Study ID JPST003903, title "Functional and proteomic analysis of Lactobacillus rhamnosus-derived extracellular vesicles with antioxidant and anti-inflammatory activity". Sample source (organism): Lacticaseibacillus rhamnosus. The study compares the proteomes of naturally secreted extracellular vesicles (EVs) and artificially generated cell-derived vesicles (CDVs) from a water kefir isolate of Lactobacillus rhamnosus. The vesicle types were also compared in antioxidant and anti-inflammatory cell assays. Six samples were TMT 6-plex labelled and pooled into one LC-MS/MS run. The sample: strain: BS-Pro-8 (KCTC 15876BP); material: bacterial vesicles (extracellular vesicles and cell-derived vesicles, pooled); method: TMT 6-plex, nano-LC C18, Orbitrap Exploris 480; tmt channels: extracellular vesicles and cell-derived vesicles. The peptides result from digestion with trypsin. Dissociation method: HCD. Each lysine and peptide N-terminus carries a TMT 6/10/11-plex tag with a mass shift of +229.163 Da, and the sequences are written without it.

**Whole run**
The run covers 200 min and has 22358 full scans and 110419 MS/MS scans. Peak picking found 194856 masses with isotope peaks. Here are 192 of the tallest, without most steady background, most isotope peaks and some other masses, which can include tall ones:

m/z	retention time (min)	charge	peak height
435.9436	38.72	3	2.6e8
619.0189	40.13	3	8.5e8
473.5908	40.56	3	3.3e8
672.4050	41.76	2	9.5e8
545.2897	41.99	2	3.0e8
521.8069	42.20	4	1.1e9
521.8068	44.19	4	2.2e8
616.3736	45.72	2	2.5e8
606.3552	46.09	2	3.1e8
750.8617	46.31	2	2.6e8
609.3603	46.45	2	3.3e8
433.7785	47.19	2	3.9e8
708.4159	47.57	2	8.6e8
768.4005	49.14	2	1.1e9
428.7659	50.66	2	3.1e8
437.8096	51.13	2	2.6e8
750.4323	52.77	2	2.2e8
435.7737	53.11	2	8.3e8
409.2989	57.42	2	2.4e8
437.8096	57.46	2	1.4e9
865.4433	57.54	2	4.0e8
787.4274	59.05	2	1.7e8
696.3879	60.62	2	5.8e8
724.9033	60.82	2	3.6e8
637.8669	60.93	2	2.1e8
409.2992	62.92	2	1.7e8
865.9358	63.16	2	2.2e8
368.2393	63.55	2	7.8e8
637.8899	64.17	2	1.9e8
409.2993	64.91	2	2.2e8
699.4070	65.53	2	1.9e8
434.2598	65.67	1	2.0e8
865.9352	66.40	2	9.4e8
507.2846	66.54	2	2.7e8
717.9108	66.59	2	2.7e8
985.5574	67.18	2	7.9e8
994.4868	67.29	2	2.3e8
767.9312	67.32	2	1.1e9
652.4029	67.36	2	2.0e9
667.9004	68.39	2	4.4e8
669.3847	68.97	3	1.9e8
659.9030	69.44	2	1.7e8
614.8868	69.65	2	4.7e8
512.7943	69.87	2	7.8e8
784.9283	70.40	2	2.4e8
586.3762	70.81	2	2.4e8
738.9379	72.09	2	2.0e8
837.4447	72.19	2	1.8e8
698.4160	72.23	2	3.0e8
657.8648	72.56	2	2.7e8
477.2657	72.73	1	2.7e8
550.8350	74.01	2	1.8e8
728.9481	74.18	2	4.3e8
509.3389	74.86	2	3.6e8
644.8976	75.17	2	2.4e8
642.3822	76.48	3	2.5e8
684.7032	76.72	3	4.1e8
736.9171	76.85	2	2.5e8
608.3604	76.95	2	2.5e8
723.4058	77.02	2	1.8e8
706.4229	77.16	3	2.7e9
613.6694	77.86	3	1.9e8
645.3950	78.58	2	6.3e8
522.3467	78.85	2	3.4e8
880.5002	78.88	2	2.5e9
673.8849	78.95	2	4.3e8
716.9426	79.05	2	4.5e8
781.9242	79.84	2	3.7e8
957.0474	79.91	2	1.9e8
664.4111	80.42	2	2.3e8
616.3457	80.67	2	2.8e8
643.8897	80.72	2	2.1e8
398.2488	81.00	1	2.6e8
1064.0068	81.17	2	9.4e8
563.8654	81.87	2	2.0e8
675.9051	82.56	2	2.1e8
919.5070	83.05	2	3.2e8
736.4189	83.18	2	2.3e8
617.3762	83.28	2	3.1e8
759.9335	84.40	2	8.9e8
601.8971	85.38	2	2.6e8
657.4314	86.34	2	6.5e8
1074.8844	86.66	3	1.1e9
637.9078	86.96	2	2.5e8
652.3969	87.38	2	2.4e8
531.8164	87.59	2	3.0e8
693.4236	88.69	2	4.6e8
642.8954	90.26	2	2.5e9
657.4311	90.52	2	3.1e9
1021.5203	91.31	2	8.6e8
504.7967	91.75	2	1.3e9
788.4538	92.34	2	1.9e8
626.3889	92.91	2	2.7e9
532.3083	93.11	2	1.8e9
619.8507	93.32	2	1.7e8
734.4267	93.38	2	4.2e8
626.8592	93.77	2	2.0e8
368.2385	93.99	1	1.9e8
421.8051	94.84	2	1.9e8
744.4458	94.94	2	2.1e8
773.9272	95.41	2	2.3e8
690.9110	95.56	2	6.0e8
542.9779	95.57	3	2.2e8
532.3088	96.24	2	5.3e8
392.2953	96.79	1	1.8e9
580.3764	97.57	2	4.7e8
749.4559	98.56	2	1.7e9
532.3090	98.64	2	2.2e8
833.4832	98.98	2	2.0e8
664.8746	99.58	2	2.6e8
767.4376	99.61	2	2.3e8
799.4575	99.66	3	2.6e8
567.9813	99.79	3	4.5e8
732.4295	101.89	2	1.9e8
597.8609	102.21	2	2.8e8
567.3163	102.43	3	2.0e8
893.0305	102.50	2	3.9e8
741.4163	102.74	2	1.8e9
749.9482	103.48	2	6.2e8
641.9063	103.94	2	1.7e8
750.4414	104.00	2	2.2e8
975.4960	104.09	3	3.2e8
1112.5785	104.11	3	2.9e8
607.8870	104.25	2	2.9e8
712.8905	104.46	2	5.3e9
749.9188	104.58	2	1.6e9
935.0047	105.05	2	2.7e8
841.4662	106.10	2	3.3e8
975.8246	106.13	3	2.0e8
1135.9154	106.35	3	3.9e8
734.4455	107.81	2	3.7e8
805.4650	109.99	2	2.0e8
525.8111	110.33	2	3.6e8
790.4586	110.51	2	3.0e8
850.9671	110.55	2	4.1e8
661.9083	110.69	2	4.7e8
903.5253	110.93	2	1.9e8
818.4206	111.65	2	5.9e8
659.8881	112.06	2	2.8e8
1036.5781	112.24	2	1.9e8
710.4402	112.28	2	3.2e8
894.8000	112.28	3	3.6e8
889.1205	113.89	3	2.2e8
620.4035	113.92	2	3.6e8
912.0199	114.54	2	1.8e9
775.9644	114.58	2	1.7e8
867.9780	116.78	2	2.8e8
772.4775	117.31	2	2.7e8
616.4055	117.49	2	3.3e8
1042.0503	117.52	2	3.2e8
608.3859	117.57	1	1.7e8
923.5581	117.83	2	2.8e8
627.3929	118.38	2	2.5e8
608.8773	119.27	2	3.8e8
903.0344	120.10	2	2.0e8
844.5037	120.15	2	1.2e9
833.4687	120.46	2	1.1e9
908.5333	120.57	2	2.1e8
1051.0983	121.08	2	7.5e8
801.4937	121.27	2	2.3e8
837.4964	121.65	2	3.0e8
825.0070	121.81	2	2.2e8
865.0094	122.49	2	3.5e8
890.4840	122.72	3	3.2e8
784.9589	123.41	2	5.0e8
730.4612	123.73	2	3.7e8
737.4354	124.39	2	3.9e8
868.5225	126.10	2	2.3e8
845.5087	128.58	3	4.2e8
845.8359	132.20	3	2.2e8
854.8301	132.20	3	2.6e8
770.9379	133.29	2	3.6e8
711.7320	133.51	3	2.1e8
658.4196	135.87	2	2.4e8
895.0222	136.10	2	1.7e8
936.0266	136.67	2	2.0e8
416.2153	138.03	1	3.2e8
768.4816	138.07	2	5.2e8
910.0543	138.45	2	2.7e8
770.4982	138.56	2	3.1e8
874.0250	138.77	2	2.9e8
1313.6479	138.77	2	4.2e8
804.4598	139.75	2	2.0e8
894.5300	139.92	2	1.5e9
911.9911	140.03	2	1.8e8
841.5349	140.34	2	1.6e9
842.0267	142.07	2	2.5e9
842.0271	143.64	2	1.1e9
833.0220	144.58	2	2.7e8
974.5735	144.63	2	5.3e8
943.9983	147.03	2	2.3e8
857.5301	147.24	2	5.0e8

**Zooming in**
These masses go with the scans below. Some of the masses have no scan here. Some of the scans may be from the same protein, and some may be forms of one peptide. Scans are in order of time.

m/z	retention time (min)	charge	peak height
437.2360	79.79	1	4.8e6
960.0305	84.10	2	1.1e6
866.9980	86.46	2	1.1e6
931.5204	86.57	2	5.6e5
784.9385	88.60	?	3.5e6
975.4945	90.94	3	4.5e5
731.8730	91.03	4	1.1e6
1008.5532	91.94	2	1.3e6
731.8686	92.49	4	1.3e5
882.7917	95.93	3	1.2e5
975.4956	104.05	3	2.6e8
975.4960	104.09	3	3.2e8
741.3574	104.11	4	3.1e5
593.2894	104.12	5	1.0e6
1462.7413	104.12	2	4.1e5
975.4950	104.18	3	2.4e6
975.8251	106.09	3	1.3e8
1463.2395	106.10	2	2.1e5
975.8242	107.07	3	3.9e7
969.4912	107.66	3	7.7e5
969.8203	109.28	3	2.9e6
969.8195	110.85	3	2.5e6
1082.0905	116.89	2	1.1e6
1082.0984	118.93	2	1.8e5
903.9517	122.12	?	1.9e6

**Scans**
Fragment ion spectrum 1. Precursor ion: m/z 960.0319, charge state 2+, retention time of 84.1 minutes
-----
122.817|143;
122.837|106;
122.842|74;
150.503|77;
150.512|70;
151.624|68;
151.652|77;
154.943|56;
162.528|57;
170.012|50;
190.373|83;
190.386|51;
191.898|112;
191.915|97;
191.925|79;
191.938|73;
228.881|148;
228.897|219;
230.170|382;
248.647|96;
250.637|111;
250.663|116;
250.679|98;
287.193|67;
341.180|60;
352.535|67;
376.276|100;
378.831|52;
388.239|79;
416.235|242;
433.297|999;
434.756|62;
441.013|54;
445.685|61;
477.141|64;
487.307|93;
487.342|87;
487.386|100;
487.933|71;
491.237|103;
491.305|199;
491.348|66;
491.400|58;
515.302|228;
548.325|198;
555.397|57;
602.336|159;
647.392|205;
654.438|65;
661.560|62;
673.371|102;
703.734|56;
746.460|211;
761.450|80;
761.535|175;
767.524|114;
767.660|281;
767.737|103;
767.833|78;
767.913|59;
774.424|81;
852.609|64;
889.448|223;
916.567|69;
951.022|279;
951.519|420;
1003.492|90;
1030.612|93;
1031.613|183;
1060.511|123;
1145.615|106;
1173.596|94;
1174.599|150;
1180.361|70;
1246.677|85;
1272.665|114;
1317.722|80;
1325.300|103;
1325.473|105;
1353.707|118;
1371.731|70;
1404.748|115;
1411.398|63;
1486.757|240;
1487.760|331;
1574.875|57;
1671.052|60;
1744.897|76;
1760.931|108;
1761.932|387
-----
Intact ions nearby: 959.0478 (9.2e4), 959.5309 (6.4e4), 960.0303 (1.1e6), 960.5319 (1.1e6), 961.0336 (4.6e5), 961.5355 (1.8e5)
ID: GEVSATDNGIVVDGK (near certain, 99%)
Source protein: Glyceraldehyde-3-phosphate dehydrogenase (gap, A0A0E3CRJ7)
Matched peaks: 433.297 -> y2, 951.519 -> prec-NH3²⁺, 230.170 -> whole tag, 1487.760 -> b13 13C, 951.022 -> prec-H2O²⁺, 416.235 -> b2, 1486.757 -> b13, 515.302 -> b3, 889.448 -> b7, 746.460 -> y5, 647.392 -> y4, 548.325 -> y3, 602.336 -> b4, 1060.511 -> b9, 1404.748 -> y12, 1272.665 -> b11, 673.371 -> b5, 376.276 -> y1, 1173.596 -> b10, 487.307 -> a3, 1030.612 -> y8, 1003.492 -> b8, 1246.677 -> y10, 774.424 -> b6, 1317.722 -> y11, 388.239 -> a2, 1371.731 -> b12, 916.567 -> y7, 287.193 -> b1

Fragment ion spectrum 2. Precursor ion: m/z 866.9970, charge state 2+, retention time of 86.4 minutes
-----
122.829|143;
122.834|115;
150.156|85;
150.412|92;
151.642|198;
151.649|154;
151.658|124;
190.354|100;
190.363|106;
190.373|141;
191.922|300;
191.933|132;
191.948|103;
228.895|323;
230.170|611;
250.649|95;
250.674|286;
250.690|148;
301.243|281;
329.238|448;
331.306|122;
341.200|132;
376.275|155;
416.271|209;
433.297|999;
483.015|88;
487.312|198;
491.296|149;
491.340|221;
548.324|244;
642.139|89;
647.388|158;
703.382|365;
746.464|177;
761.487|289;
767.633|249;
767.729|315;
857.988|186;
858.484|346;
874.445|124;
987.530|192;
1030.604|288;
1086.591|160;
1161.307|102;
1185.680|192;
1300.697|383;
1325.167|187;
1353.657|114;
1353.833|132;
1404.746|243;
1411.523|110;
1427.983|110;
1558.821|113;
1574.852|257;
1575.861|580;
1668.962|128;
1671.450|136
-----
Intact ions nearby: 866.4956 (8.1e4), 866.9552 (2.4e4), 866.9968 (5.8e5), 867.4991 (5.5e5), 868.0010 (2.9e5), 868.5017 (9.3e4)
Against scan 1, the neutral mass is about 186.07 Da lighter. Recurring here: that scan's y1, y2, y3, y4, y5, y8 and y12. Moved by the same mass: that scan's b3 to 329.238 (b1 here), b4 to 416.271 (b2 here), b5 to 487.312 (b3 here), b7 to 703.382 (b5 here), b9 to 874.445 (b7 here).
ID: VSATDNGIVVDGK (near certain, 99%)
Source protein: Glyceraldehyde-3-phosphate dehydrogenase (gap, A0A0E3CRJ7)
Matched peaks: 433.297 -> y2, 230.170 -> whole tag, 329.238 -> b1, 1300.697 -> b11, 703.382 -> b5, 858.484 -> prec-NH3²⁺, 1030.604 -> y8, 301.243 -> a1, 548.324 -> y3, 1404.746 -> y12, 416.271 -> b2, 487.312 -> b3, 987.530 -> b8, 1185.680 -> b10, 857.988 -> prec-H2O²⁺, 746.464 -> y5, 1086.591 -> b9, 647.388 -> y4, 376.275 -> y1, 874.445 -> b7

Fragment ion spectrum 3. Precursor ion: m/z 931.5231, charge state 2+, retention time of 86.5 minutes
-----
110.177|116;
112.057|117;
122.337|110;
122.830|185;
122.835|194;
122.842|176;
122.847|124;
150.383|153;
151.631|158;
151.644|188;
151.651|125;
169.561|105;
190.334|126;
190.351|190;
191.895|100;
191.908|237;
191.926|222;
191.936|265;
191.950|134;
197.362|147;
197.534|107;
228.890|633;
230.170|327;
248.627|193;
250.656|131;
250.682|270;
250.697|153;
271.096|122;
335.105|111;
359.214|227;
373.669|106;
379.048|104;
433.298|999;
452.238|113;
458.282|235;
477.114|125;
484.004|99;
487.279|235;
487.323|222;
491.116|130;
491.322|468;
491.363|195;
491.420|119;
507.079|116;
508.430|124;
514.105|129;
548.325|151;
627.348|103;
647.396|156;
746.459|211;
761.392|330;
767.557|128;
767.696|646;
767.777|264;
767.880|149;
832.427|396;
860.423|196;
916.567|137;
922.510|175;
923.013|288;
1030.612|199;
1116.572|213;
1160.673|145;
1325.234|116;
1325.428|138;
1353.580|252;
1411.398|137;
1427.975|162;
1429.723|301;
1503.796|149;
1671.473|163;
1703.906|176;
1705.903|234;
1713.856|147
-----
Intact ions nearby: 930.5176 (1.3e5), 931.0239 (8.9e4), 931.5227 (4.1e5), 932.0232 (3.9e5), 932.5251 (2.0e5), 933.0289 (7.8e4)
Compared with scan 1, the neutral mass is about 57.02 Da lighter. Shared peaks include that scan's y2, y3, y4, y5, y7 and y8. Shifted by that mass: scan 1's b2 to 359.214 (b1 here), b3 to 458.282 (b2 here), b7 to 832.427 (b6 here), b10 to 1116.572 (b9 here).
ID: EVSATDNGIVVDGK (near certain, 99%)
Source protein: Glyceraldehyde-3-phosphate dehydrogenase (gap, A0A0E3CRJ7)
Matched peaks: 433.298 -> y2, 832.427 -> b6, 230.170 -> whole tag, 923.013 -> prec-NH3²⁺, 458.282 -> b2, 359.214 -> b1, 1116.572 -> b9, 746.459 -> y5, 1030.612 -> y8, 922.510 -> prec-H2O²⁺, 647.396 -> y4, 548.325 -> y3, 916.567 -> y7

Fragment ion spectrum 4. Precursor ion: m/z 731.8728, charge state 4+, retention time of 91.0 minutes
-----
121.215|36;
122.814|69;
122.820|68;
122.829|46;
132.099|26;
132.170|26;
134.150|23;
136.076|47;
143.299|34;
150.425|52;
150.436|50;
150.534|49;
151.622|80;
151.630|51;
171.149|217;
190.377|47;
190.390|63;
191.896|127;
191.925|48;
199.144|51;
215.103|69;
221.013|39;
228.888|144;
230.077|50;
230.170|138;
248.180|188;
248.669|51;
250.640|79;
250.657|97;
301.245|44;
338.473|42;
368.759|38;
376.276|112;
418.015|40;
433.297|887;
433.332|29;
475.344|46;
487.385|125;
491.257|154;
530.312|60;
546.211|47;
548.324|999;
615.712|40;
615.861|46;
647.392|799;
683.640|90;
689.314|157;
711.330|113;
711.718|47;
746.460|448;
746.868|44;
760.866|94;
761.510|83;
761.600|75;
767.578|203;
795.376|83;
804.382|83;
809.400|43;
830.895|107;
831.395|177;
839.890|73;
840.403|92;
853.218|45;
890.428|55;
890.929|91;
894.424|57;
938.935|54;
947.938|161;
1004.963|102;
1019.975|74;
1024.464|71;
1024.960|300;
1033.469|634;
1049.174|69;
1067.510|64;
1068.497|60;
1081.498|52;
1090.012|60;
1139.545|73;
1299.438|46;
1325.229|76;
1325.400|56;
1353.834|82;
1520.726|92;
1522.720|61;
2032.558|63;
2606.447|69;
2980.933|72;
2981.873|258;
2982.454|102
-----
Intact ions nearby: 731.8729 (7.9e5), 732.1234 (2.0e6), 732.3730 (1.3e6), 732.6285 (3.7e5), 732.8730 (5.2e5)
Relative to scan 1, the neutral mass is about 1005.41 Da heavier. The peaks in common include scan 1's y1, y2, y3, y4 and y5. Moved by the same mass: that scan's b3 to 1520.726 (b12 here).
ID: YDSTHGTFPGEVSATDNGIVVDGK (near certain, 99%)
Source protein: Glyceraldehyde-3-phosphate dehydrogenase (gap, A0A0E3CRJ7)
Matched peaks: 548.324 -> y3, 433.297 -> y2, 647.392 -> y4, 1033.469 -> b18²⁺, 746.460 -> y5, 1024.960 -> b18-NH3²⁺, 171.149 -> int(VV-CO), 831.395 -> b14-H2O²⁺ 13C, 947.938 -> b16²⁺, 230.170 -> whole tag, 711.330 -> b11²⁺, 376.276 -> y1, 830.895 -> b14-H2O²⁺, 1004.963 -> b17²⁺, 760.866 -> b12²⁺, 1520.726 -> b12, 804.382 -> b13²⁺, 795.376 -> b13-H2O²⁺, 1139.545 -> b20²⁺, 1024.464 -> b18-H2O²⁺, 215.103 -> int(VD), 530.312 -> y3-H2O, 1090.012 -> b19²⁺, 890.428 -> b6, 938.935 -> b16-H2O²⁺, 1081.498 -> b19-NH3²⁺, 199.144 -> int(VV), 230.077 -> int(DN), 136.076 -> imm Y

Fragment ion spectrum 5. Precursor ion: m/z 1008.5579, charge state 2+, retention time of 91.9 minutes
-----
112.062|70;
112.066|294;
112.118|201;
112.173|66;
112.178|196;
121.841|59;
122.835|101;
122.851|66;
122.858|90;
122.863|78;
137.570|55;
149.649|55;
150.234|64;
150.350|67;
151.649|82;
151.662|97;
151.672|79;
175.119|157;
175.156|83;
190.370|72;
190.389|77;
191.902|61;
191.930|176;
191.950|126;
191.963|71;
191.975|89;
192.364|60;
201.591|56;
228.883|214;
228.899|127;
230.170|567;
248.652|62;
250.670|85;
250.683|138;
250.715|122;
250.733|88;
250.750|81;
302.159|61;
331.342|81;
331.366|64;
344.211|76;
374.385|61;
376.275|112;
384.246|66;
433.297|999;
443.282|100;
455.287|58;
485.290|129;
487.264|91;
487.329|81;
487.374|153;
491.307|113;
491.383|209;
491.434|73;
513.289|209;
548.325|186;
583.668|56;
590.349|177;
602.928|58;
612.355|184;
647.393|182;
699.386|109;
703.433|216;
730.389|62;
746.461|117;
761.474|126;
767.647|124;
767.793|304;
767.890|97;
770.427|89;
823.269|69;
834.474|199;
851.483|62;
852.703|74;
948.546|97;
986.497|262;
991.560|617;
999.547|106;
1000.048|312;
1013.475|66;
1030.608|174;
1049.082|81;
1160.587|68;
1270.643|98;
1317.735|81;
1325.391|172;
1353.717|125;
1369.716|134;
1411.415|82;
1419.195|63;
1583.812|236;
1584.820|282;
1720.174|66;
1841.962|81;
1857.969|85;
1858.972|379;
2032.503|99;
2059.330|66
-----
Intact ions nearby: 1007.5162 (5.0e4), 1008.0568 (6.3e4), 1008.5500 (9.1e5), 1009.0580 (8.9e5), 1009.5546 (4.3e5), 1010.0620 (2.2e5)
Relative to scan 1, this peptide measures about 97.05 Da heavier. Recurring here: scan 1's y1, y2, y3, y4, y5, y8 and y11. Shifted by that mass: scan 1's b1 to 384.246 (b2 here), b2 to 513.289 (b3 here), b3 to 612.355 (b4 here), b4 to 699.386 (b5 here), b5 to 770.427 (b6 here).
ID: PGEVSATDNGIVVDGK (near certain, 99%)
Source protein: Glyceraldehyde-3-phosphate dehydrogenase (gap, A0A0E3CRJ7)
Matched peaks: 433.297 -> y2, 230.170 -> whole tag, 1000.048 -> prec-NH3²⁺, 1584.820 -> b14 13C, 986.497 -> b8, 1583.812 -> b14, 513.289 -> b3, 548.325 -> y3, 612.355 -> b4, 647.393 -> y4, 1030.608 -> y8, 1369.716 -> b12, 485.290 -> a3, 746.461 -> y5, 376.275 -> y1, 699.386 -> b5, 999.547 -> prec-H2O²⁺, 1270.643 -> b11, 770.427 -> b6, 1317.735 -> y11, 384.246 -> b2

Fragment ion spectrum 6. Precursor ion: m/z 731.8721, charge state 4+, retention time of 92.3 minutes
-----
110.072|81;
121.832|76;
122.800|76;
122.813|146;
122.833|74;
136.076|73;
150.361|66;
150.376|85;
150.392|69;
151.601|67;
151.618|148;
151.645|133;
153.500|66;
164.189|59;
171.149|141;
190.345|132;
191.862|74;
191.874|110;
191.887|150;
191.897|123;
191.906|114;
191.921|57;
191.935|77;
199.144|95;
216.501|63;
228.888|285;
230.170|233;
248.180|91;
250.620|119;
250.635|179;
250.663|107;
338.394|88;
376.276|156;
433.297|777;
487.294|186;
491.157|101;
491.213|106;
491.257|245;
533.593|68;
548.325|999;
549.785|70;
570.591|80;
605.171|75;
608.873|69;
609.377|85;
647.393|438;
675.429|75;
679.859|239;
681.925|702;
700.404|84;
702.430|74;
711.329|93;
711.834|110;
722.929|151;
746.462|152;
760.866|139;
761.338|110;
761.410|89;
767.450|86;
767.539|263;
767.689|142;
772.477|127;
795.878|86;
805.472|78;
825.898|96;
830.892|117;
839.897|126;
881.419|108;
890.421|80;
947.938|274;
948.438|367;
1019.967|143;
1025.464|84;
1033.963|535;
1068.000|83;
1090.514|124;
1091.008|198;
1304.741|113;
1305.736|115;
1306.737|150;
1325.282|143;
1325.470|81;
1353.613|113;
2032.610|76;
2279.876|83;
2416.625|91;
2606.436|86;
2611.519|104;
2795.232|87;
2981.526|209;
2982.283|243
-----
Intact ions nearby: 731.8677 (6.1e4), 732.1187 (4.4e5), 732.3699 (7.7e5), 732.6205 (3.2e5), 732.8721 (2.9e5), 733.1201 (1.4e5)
The same precursor as scan 4. Shared peaks include scan 4's b11²⁺, b12²⁺, b16²⁺, y1, y2, y3, y4 and y5.
ID: YDSTHGTFPGEVSATDNGIVVDGK (very likely, 90%)
Source protein: Glyceraldehyde-3-phosphate dehydrogenase (gap, A0A0E3CRJ7)
Matched peaks: 548.325 -> y3, 433.297 -> y2, 647.393 -> y4, 948.438 -> b16²⁺ 13C, 947.938 -> b16²⁺, 230.170 -> whole tag, 376.276 -> y1, 746.462 -> y5, 760.866 -> b12²⁺, 839.897 -> b14²⁺, 830.892 -> b14-H2O²⁺, 711.834 -> b11²⁺ 13C, 881.419 -> b15-H2O²⁺, 711.329 -> b11²⁺, 110.072 -> imm H, 890.421 -> b6, 136.076 -> imm Y

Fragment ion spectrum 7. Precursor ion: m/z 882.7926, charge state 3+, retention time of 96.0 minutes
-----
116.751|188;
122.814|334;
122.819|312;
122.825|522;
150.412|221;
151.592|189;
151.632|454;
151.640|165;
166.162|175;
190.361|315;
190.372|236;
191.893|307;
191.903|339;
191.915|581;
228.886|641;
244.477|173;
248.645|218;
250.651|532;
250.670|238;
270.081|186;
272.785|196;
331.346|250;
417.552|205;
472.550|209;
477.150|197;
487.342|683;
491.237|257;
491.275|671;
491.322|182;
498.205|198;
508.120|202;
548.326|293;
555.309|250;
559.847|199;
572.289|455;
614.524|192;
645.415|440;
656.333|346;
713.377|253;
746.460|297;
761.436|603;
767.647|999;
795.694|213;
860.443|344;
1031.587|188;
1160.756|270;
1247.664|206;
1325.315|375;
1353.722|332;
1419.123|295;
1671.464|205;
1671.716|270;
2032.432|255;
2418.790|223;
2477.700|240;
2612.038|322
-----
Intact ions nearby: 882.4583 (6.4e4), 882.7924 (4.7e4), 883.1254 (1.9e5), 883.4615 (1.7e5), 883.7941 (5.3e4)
Relative to scan 6, this peptide measures about 278.10 Da lighter. The peaks in common include scan 6's y3 and y5. Moved by the same mass, divided by the ion's charge: scan 6's b11²⁺ to 572.289 (b9²⁺ here).
ID: STHGTFPGEVSATDNGIVVDGK (toss-up, 60%)
Source protein: Glyceraldehyde-3-phosphate dehydrogenase (gap, A0A0E3CRJ7), if the peptide is right
Matched peaks: 572.289 -> b9²⁺, 656.333 -> b11-H2O²⁺, 860.443 -> b6, 746.460 -> y5, 548.326 -> y3, 713.377 -> b5, 555.309 -> b3

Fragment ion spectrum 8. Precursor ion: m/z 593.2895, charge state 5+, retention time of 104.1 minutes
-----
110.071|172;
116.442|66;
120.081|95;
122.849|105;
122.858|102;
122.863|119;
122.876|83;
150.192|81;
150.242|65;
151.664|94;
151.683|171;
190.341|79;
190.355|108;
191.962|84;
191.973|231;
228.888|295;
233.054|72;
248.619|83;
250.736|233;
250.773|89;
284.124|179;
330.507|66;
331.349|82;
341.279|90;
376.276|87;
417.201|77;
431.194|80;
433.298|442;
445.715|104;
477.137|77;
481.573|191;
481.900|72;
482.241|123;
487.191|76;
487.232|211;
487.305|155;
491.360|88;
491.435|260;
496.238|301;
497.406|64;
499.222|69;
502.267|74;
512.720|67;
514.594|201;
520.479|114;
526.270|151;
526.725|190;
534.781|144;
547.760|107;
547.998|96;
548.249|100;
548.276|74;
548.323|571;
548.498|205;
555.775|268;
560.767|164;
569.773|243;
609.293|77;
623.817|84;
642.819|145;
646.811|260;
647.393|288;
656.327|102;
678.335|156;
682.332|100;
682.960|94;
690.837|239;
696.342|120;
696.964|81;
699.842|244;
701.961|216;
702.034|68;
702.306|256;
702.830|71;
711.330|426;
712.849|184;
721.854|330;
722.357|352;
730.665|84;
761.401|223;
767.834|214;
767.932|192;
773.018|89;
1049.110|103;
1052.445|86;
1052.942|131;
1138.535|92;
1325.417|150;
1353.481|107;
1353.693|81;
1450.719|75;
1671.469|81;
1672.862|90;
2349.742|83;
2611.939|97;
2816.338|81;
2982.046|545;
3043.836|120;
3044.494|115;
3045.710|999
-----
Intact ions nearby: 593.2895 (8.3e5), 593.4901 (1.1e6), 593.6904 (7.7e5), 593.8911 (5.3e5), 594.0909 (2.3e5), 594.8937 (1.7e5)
Against scan 4, the neutral mass is about 37.95 Da heavier. The peaks in common include that scan's b11²⁺, y1, y2, y3 and y4. Shifted by that mass, divided by the ion's charge: that scan's b18²⁺ to 1052.445.
ID: YDSTHGTFPGEVSATDNGIVVDGK plus a calcium ion in place of two protons (+37.947 Da), site not determined (very likely, 90%)
Source protein: Glyceraldehyde-3-phosphate dehydrogenase (gap, A0A0E3CRJ7)
Matched peaks: 548.323 -> y3, 433.298 -> y2, 711.330 -> b11²⁺, 722.357 -> y12²⁺ 13C, 721.854 -> y12²⁺, 496.238 -> b7²⁺, 647.393 -> y4, 646.811 -> b10²⁺, 569.773 -> b8²⁺, 487.232 -> b7-H2O²⁺, 712.849 -> y12-H2O²⁺, 284.124 -> int(PGE), 110.071 -> imm H, 560.767 -> b8-H2O²⁺, 678.335 -> y11²⁺, 642.819 -> y10²⁺, 1052.942 -> b18²⁺ 13C, 696.342 -> b4, 445.715 -> b6²⁺, 120.081 -> imm F, 1138.535 -> b8, 376.276 -> y1, 1052.445 -> b18²⁺, 431.194 -> int(FPGE), 609.293 -> b9-H2O²⁺, 417.201 -> b5²⁺

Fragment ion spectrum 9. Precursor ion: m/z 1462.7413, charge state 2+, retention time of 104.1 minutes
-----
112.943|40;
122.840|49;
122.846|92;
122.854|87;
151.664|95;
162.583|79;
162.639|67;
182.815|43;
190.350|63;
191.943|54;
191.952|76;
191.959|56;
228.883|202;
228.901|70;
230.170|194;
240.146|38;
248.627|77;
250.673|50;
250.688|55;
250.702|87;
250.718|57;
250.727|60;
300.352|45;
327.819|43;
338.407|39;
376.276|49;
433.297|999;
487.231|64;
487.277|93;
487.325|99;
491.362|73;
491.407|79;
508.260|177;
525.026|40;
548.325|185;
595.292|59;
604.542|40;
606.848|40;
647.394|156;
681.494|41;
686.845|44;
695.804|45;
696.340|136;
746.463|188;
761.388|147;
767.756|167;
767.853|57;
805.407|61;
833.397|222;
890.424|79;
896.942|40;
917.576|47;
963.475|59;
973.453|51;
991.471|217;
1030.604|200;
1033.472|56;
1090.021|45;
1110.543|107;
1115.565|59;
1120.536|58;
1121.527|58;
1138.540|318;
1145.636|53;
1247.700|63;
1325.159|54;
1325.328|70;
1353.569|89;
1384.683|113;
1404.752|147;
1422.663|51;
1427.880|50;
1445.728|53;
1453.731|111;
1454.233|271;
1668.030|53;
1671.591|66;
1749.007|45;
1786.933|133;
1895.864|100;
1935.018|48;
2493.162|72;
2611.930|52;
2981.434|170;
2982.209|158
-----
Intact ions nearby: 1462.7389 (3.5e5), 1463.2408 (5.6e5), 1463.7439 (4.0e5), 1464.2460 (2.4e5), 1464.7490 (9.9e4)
Same neutral mass as scan 4, at another charge, but 13 min later. The peaks in common include scan 4's b6, b18²⁺, b19²⁺, y1, y2, y3, y4 and y5.
ID: YDSTHGTFPGEVSATDNGIVVDGK (near certain, 99%)
Source protein: Glyceraldehyde-3-phosphate dehydrogenase (gap, A0A0E3CRJ7)
Matched peaks: 433.297 -> y2, 1138.540 -> b8, 1454.233 -> prec-NH3²⁺, 833.397 -> b5, 991.471 -> b7, 1030.604 -> y8, 230.170 -> whole tag, 746.463 -> y5, 548.325 -> y3, 508.260 -> b2, 647.394 -> y4, 1404.752 -> y12, 696.340 -> b4, 1786.933 -> y16, 1453.731 -> prec-H2O²⁺, 1110.543 -> a8, 890.424 -> b6, 805.407 -> a5, 963.475 -> a7, 595.292 -> b3, 1120.536 -> b8-H2O, 1033.472 -> b18²⁺, 1145.636 -> y9, 973.453 -> b7-H2O, 376.276 -> y1, 1090.021 -> b19²⁺

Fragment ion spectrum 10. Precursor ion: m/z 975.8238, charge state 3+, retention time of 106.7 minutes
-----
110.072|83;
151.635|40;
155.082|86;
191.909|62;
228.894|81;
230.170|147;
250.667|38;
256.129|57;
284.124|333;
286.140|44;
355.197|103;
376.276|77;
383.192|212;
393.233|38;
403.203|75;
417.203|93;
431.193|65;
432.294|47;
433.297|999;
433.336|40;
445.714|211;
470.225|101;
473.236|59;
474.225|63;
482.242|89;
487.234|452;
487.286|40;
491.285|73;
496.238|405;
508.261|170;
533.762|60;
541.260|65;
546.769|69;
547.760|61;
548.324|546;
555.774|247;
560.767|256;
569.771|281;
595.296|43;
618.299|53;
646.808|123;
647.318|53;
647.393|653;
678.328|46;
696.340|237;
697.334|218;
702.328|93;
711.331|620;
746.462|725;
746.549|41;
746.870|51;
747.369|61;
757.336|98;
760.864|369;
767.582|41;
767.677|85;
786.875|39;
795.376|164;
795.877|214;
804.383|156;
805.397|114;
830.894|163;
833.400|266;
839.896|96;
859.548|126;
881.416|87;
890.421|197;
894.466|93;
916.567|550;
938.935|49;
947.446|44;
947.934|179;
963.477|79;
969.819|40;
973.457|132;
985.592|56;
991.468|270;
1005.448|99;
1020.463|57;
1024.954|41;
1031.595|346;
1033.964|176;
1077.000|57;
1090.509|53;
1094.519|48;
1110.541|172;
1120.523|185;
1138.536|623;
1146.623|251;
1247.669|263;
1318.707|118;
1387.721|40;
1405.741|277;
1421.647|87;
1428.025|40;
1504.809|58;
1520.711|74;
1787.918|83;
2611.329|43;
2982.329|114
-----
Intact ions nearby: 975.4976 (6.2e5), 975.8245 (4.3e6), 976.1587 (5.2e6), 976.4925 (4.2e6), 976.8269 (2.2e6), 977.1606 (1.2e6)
Relative to scan 9, this peptide measures about 0.98 Da heavier. Recurring here: scan 9's b6, b7, b8, y1, y2, y3, y4 and y5. Shifted by that mass, divided by the ion's charge: that scan's b18²⁺ to 1033.964, b19²⁺ to 1090.509, y8 to 1031.595, y9 to 1146.623, y12 to 1405.741.
ID: YDSTHGTFPGEVSATDN[+0.9840]GIVVDGK (near certain, 99%)
Source protein: Glyceraldehyde-3-phosphate dehydrogenase (gap, A0A0E3CRJ7)
Matched peaks: 433.297 -> y2, 746.462 -> y5, 647.393 -> y4, 1138.536 -> b8, 711.331 -> b11²⁺, 916.567 -> y7, 548.324 -> y3, 487.234 -> b7-H2O²⁺, 496.238 -> b7²⁺, 760.864 -> b12²⁺, 1031.595 -> y8, 284.124 -> int(PGE), 569.771 -> b8²⁺, 1405.741 -> y12, 991.468 -> b7, 833.400 -> b5, 1247.669 -> y10, 560.767 -> b8-H2O²⁺, 1146.623 -> y9, 696.340 -> b4, 795.877 -> b13-H2O²⁺ 13C, 383.192 -> int(PGEV), 445.714 -> b6²⁺, 890.421 -> b6, 1120.523 -> b8-H2O, 947.934 -> b16²⁺, 1033.964 -> b18²⁺, 1110.541 -> a8, 508.261 -> b2, 795.376 -> b13-H2O²⁺, 830.894 -> b14-H2O²⁺, 804.383 -> b13²⁺, 230.170 -> whole tag, 973.457 -> b7-H2O, 859.548 -> y6, 646.808 -> b10²⁺, 1318.707 -> y11, 470.225 -> int(PGEVS), 1005.448 -> b17²⁺, 839.896 -> b14²⁺, 702.328 -> b11-H2O²⁺, 894.466 -> y16²⁺, 417.203 -> b5²⁺, 881.416 -> b15-H2O²⁺, 1421.647 -> b11, 155.082 -> int(PG), 110.072 -> imm H, 1787.918 -> y16, 963.477 -> a7, 376.276 -> y1, 1520.711 -> b12, 541.260 -> int(PGEVSA), 431.193 -> int(FPGE), 1504.809 -> y13, 618.299 -> b9²⁺, 1090.509 -> b19²⁺, 938.935 -> b16-H2O²⁺, 678.328 -> b4-H2O, 286.140 -> int(GEV), 595.296 -> b3, 1024.954 -> b18-H2O²⁺, 969.819 -> prec-H2O³⁺, 1387.721 -> y12-H2O, 393.233 -> b1

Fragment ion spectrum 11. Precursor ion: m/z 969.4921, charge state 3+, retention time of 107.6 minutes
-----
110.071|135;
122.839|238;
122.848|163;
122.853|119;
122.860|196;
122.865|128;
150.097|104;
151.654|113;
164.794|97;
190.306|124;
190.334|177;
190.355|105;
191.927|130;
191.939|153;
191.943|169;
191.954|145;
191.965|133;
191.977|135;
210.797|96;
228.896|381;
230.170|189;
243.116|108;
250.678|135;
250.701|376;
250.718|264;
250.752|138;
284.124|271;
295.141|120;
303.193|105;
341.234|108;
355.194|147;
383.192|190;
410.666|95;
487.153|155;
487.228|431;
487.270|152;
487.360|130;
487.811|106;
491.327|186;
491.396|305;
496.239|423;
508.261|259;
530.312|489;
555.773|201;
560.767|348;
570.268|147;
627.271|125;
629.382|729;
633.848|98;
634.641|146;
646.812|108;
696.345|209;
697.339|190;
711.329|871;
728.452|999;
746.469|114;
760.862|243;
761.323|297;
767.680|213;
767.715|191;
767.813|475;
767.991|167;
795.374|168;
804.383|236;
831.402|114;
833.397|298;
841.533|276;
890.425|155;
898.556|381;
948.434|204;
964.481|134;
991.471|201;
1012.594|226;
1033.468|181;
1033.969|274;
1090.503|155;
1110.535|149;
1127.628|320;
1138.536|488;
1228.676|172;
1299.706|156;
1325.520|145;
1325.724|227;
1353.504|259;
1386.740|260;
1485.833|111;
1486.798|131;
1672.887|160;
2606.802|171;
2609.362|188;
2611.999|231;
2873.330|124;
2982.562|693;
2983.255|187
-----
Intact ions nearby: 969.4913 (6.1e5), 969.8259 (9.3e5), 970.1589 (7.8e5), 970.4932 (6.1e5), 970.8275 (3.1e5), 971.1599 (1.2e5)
Against scan 6, this peptide measures about 18.00 Da lighter. Shared peaks include scan 6's b6, b11²⁺ and b12²⁺. Moved by the same mass: that scan's y3 to 530.312, y4 to 629.382, y5 to 728.452.
ID: YDSTHGTFPGEVSATDNGIVVD[-18.0106]GK (very likely, 90%)
Source protein: Glyceraldehyde-3-phosphate dehydrogenase (gap, A0A0E3CRJ7)
Matched peaks: 728.452 -> y5, 711.329 -> b11²⁺, 629.382 -> y4, 530.312 -> y3, 1138.536 -> b8, 487.228 -> b7-H2O²⁺, 496.239 -> b7²⁺, 898.556 -> y7, 560.767 -> b8-H2O²⁺, 1127.628 -> y9, 833.397 -> b5, 841.533 -> y6, 1033.969 -> b18²⁺ 13C, 284.124 -> int(PGE), 1386.740 -> y12, 508.261 -> b2, 760.862 -> b12²⁺, 804.383 -> b13²⁺, 1012.594 -> y8, 696.345 -> b4, 991.471 -> b7, 383.192 -> int(PGEV), 230.170 -> whole tag, 1033.468 -> b18²⁺, 1228.676 -> y10, 795.374 -> b13-H2O²⁺, 1299.706 -> y11, 890.425 -> b6, 1110.535 -> a8, 110.071 -> imm H, 646.812 -> b10²⁺

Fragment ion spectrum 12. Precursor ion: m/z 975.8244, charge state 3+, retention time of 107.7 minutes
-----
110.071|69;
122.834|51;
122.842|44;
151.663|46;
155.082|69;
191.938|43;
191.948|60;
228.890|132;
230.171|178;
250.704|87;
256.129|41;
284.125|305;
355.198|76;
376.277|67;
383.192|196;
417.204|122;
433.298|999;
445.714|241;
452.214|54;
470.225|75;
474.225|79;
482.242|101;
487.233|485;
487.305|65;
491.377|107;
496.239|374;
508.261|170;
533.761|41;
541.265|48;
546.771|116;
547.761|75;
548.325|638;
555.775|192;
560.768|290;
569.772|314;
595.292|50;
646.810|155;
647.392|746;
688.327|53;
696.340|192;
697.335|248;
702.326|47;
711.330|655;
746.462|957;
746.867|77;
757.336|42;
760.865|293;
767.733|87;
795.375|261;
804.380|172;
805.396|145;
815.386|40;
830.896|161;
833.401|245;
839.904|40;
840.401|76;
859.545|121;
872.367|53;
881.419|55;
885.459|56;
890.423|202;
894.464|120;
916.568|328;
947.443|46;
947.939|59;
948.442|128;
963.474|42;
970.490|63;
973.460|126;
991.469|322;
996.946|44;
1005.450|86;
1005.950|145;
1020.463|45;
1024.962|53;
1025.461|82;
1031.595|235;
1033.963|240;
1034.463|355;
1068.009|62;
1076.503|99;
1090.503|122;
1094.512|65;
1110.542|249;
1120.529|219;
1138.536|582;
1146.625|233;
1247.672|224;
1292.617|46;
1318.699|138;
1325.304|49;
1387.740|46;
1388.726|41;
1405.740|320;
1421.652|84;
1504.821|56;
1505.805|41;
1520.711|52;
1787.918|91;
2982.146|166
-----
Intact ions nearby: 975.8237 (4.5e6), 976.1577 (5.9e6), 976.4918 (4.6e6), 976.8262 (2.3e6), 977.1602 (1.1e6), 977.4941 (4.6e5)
Same precursor as scan 10. The peaks in common include that scan's y7, y8, y9, y10, y11, y12, y16 and y16²⁺.
ID: YDSTHGTFPGEVSATDN[+0.9840]GIVVDGK (near certain, 99%)
Source protein: Glyceraldehyde-3-phosphate dehydrogenase (gap, A0A0E3CRJ7)
Matched peaks: 433.298 -> y2, 746.462 -> y5, 647.392 -> y4, 711.330 -> b11²⁺, 548.325 -> y3, 1138.536 -> b8, 487.233 -> b7-H2O²⁺, 496.239 -> b7²⁺, 1034.463 -> b18²⁺ 13C, 916.568 -> y7, 991.469 -> b7, 1405.740 -> y12, 569.772 -> b8²⁺, 284.125 -> int(PGE), 760.865 -> b12²⁺, 560.768 -> b8-H2O²⁺, 795.375 -> b13-H2O²⁺, 1110.542 -> a8, 833.401 -> b5, 445.714 -> b6²⁺, 1033.963 -> b18²⁺, 1031.595 -> y8, 1146.625 -> y9, 1247.672 -> y10, 1120.529 -> b8-H2O, 890.423 -> b6, 383.192 -> int(PGEV), 696.340 -> b4, 230.171 -> whole tag, 804.380 -> b13²⁺, 508.261 -> b2, 830.896 -> b14-H2O²⁺, 646.810 -> b10²⁺, 1005.950 -> b17²⁺ 13C, 1318.699 -> y11, 948.442 -> b16²⁺ 13C, 973.460 -> b7-H2O, 417.204 -> b5²⁺, 1090.503 -> b19²⁺, 859.545 -> y6, 894.464 -> y16²⁺, 1787.918 -> y16, 1005.450 -> b17²⁺, 1421.652 -> b11, 1025.461 -> b18-H2O²⁺ 13C, 840.401 -> b14²⁺ 13C, 470.225 -> int(PGEVS), 155.082 -> int(PG), 110.071 -> imm H, 376.277 -> y1, 947.939 -> b16²⁺, 885.459 -> y16-H2O²⁺, 881.419 -> b15-H2O²⁺, 1024.962 -> b18-H2O²⁺, 1520.711 -> b12, 595.292 -> b3, 541.265 -> int(PGEVSA), 702.326 -> b11-H2O²⁺, 1387.740 -> y12-H2O, 1292.617 -> b10, 996.946 -> b17-NH3²⁺, 963.474 -> a7, 839.904 -> b14²⁺, 815.386 -> b5-H2O

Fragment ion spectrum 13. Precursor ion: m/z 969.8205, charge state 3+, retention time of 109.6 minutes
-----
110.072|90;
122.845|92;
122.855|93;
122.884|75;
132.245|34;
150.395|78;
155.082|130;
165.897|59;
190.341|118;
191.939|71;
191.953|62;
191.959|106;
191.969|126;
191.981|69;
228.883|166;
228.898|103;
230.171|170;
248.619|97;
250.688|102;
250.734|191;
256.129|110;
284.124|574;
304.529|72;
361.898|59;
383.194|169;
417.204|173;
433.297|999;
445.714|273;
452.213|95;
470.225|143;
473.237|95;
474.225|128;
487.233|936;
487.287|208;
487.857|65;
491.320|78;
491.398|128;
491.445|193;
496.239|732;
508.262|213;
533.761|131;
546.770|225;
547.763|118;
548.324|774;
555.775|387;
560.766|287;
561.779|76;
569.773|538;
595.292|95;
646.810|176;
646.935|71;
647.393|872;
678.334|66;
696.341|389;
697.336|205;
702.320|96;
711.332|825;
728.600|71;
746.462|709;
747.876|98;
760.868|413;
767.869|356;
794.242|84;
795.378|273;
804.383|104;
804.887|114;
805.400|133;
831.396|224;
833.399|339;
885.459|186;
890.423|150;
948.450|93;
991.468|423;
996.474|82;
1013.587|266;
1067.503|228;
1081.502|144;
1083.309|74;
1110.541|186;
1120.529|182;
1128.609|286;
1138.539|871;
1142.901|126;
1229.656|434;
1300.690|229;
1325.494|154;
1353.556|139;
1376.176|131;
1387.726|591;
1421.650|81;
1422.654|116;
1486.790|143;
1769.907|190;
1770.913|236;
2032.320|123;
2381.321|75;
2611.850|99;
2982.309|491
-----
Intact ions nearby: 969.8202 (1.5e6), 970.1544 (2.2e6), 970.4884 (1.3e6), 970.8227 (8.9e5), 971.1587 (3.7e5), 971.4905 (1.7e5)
Compared with scan 6, the neutral mass is about 17.02 Da lighter. Recurring here: that scan's b6, b11²⁺, b12²⁺, y2, y3, y4 and y5.
ID: YDSTHGTFPGEVSATDN[-17.0265]GIVVDGK (likely, 70%)
Source protein: Glyceraldehyde-3-phosphate dehydrogenase (gap, A0A0E3CRJ7), if the peptide is right
Matched peaks: 433.297 -> y2, 487.233 -> b7-H2O²⁺, 647.393 -> y4, 1138.539 -> b8, 711.332 -> b11²⁺, 548.324 -> y3, 496.239 -> b7²⁺, 746.462 -> y5, 1387.726 -> y12, 284.124 -> int(PGE), 569.773 -> b8²⁺, 1229.656 -> y10, 991.468 -> b7, 760.868 -> b12²⁺, 696.341 -> b4, 833.399 -> b5, 560.766 -> b8-H2O²⁺, 1128.609 -> y9, 445.714 -> b6²⁺, 795.378 -> b13-H2O²⁺, 1013.587 -> y8, 1770.913 -> y16 13C, 1300.690 -> y11, 508.262 -> b2, 1769.907 -> y16, 885.459 -> y16²⁺, 1110.541 -> a8, 1120.529 -> b8-H2O, 646.810 -> b10²⁺, 417.204 -> b5²⁺, 230.171 -> whole tag, 383.194 -> int(PGEV), 890.423 -> b6, 1081.502 -> b19²⁺, 470.225 -> int(PGEVS), 1486.790 -> y13, 805.400 -> a5, 155.082 -> int(PG), 1422.654 -> b11 13C, 804.887 -> b13²⁺ 13C, 804.383 -> b13²⁺, 702.320 -> b11-H2O²⁺, 595.292 -> b3, 110.072 -> imm H, 1421.650 -> b11, 678.334 -> b4-H2O

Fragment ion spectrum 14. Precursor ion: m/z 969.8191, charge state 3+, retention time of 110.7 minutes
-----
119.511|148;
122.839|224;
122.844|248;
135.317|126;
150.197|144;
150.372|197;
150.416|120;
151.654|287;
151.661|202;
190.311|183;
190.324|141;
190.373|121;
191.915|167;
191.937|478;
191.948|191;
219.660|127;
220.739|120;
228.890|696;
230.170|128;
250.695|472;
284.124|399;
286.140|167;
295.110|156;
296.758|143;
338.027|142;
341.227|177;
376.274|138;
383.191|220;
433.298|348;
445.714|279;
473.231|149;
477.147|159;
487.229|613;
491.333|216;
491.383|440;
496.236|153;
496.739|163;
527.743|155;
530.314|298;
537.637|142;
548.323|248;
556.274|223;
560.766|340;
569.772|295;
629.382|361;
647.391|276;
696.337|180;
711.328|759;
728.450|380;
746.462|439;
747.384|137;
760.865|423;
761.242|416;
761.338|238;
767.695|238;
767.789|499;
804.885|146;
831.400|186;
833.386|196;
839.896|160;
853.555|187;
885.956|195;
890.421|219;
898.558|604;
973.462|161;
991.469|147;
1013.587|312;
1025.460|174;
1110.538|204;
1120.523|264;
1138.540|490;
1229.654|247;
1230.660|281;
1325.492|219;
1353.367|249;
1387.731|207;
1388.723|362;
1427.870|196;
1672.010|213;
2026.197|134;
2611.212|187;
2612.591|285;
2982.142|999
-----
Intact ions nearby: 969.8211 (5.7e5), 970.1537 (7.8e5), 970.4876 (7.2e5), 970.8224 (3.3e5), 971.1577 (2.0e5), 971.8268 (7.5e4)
Compared with scan 6, this peptide measures about 17.02 Da lighter. The peaks in common include that scan's b11²⁺, b12²⁺, b14²⁺, y1, y2, y3, y4 and y5.
ID: YDSTHGTFPGEVSATDN[-17.0265]GIVVDGK (likely, 70%)
Source protein: Glyceraldehyde-3-phosphate dehydrogenase (gap, A0A0E3CRJ7), if the peptide is right
Matched peaks: 711.328 -> b11²⁺, 487.229 -> b7-H2O²⁺, 898.558 -> y7-H2O, 1138.540 -> b8, 746.462 -> y5, 760.865 -> b12²⁺, 284.124 -> int(PGE), 728.450 -> y5-H2O, 629.382 -> y4-H2O, 433.298 -> y2, 560.766 -> b8-H2O²⁺, 1013.587 -> y8, 530.314 -> y3-H2O, 569.772 -> b8²⁺, 1230.660 -> y10 13C, 445.714 -> b6²⁺, 647.391 -> y4, 1120.523 -> b8-H2O, 548.323 -> y3, 1229.654 -> y10, 383.191 -> int(PGEV), 890.421 -> b6, 1387.731 -> y12, 1110.538 -> a8, 833.386 -> b5, 696.337 -> b4, 286.140 -> int(GEV), 496.739 -> b7²⁺ 13C, 973.462 -> b7-H2O, 839.896 -> b14²⁺, 496.236 -> b7²⁺, 991.469 -> b7, 376.274 -> y1, 230.170 -> whole tag

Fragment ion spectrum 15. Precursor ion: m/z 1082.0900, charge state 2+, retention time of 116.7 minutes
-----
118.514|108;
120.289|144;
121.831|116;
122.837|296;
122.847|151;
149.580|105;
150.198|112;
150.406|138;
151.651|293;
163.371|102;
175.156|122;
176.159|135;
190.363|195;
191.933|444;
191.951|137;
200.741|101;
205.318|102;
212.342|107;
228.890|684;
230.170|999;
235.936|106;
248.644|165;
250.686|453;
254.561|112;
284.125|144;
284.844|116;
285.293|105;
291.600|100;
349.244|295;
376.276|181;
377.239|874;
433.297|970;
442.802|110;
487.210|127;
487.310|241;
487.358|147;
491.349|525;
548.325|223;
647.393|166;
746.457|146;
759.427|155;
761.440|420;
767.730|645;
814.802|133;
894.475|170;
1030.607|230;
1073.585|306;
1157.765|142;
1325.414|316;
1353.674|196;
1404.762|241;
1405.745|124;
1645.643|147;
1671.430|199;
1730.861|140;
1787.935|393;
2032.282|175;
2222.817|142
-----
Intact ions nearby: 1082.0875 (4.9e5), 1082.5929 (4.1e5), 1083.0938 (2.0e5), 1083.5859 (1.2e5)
Against scan 5, the neutral mass is about 147.06 Da heavier. Shared peaks include that scan's y1, y2, y3, y4, y5 and y8. Shifted by that mass: scan 5's b4 to 759.427 (b5 here), b14 to 1730.861 (b15 here).
ID: FPGEVSATDNGIVVDGK (near certain, 99%)
Source protein: Glyceraldehyde-3-phosphate dehydrogenase (gap, A0A0E3CRJ7)
Matched peaks: 230.170 -> whole tag, 433.297 -> y2, 377.239 -> b1, 1073.585 -> prec-NH3²⁺, 349.244 -> a1, 1404.762 -> y12, 1030.607 -> y8, 548.325 -> y3, 376.276 -> y1, 647.393 -> y4, 759.427 -> b5, 746.457 -> y5, 284.125 -> int(PGE), 1730.861 -> b15

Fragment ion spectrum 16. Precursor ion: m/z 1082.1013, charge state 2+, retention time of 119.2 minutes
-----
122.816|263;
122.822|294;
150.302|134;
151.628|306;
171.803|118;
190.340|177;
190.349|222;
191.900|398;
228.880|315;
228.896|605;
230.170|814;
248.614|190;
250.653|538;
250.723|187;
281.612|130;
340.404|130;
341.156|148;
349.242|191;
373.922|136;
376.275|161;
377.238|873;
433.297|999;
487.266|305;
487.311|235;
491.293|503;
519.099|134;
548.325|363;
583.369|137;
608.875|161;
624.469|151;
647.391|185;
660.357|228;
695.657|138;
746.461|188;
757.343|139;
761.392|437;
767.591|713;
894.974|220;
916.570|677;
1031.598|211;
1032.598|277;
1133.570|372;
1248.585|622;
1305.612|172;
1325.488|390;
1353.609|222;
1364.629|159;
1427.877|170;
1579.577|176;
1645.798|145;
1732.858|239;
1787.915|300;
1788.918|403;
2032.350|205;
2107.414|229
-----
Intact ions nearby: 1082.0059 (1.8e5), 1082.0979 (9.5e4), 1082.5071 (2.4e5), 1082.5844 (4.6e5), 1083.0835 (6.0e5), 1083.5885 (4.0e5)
Same precursor as scan 15, but 2 min later. The peaks in common include that scan's b1, y1, y2, y3, y4 and y5.
ID: FPGEVSATDNGIVVDGK (very likely, 90%)
Source protein: Glyceraldehyde-3-phosphate dehydrogenase (gap, A0A0E3CRJ7)
Matched peaks: 433.297 -> y2, 377.238 -> b1, 230.170 -> whole tag, 916.570 -> y7, 1788.918 -> b16 13C, 1133.570 -> b9, 548.325 -> y3, 1787.915 -> b16, 660.357 -> b4, 349.242 -> a1, 746.461 -> y5, 647.391 -> y4, 376.275 -> y1

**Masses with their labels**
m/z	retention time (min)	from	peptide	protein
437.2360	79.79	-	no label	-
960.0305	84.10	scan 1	GEVSATDNGIVVDGK	gap
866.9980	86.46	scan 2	VSATDNGIVVDGK	gap
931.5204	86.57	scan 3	EVSATDNGIVVDGK	gap
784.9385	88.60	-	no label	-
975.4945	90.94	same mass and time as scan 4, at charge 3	YDSTHGTFPGEVSATDNGIVVDGK	gap
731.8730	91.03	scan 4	YDSTHGTFPGEVSATDNGIVVDGK	gap
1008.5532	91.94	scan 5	PGEVSATDNGIVVDGK	gap
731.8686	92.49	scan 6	YDSTHGTFPGEVSATDNGIVVDGK	gap
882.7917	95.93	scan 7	STHGTFPGEVSATDNGIVVDGK (uncertain)	gap, if the peptide is right
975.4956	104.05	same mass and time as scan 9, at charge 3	YDSTHGTFPGEVSATDNGIVVDGK	gap
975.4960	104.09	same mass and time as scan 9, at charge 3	YDSTHGTFPGEVSATDNGIVVDGK	gap
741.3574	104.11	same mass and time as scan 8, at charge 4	YDSTHGTFPGEVSATDNGIVVDGK and a calcium ion in place of two protons (+37.947 Da), position not fixed by the fragments	gap
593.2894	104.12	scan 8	YDSTHGTFPGEVSATDNGIVVDGK plus a calcium ion in place of two protons (+37.947 Da), site not determined	gap
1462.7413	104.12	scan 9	YDSTHGTFPGEVSATDNGIVVDGK	gap
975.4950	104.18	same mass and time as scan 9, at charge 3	YDSTHGTFPGEVSATDNGIVVDGK	gap
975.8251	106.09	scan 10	YDSTHGTFPGEVSATDN[+0.9840]GIVVDGK	gap
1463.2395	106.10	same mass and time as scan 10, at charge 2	YDSTHGTFPGEVSATDN[+0.9840]GIVVDGK	gap
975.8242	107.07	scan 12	YDSTHGTFPGEVSATDN[+0.9840]GIVVDGK	gap
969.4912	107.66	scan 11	YDSTHGTFPGEVSATDNGIVVD[-18.0106]GK	gap
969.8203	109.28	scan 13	YDSTHGTFPGEVSATDN[-17.0265]GIVVDGK (uncertain)	gap, if the peptide is right
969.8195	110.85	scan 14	YDSTHGTFPGEVSATDN[-17.0265]GIVVDGK (uncertain)	gap, if the peptide is right
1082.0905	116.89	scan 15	FPGEVSATDNGIVVDGK	gap
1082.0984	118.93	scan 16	FPGEVSATDNGIVVDGK	gap
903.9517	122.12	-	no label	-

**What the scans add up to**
- Scans 1, 2, 3, 4, 5, 6, 8, 9, 10, 11, 12, 15 and 16: 6 peptides of Glyceraldehyde-3-phosphate dehydrogenase (gap, A0A0E3CRJ7). These scans cover residues 51-74 of its 340 residues. Scans 7, 13 and 14 may belong here too.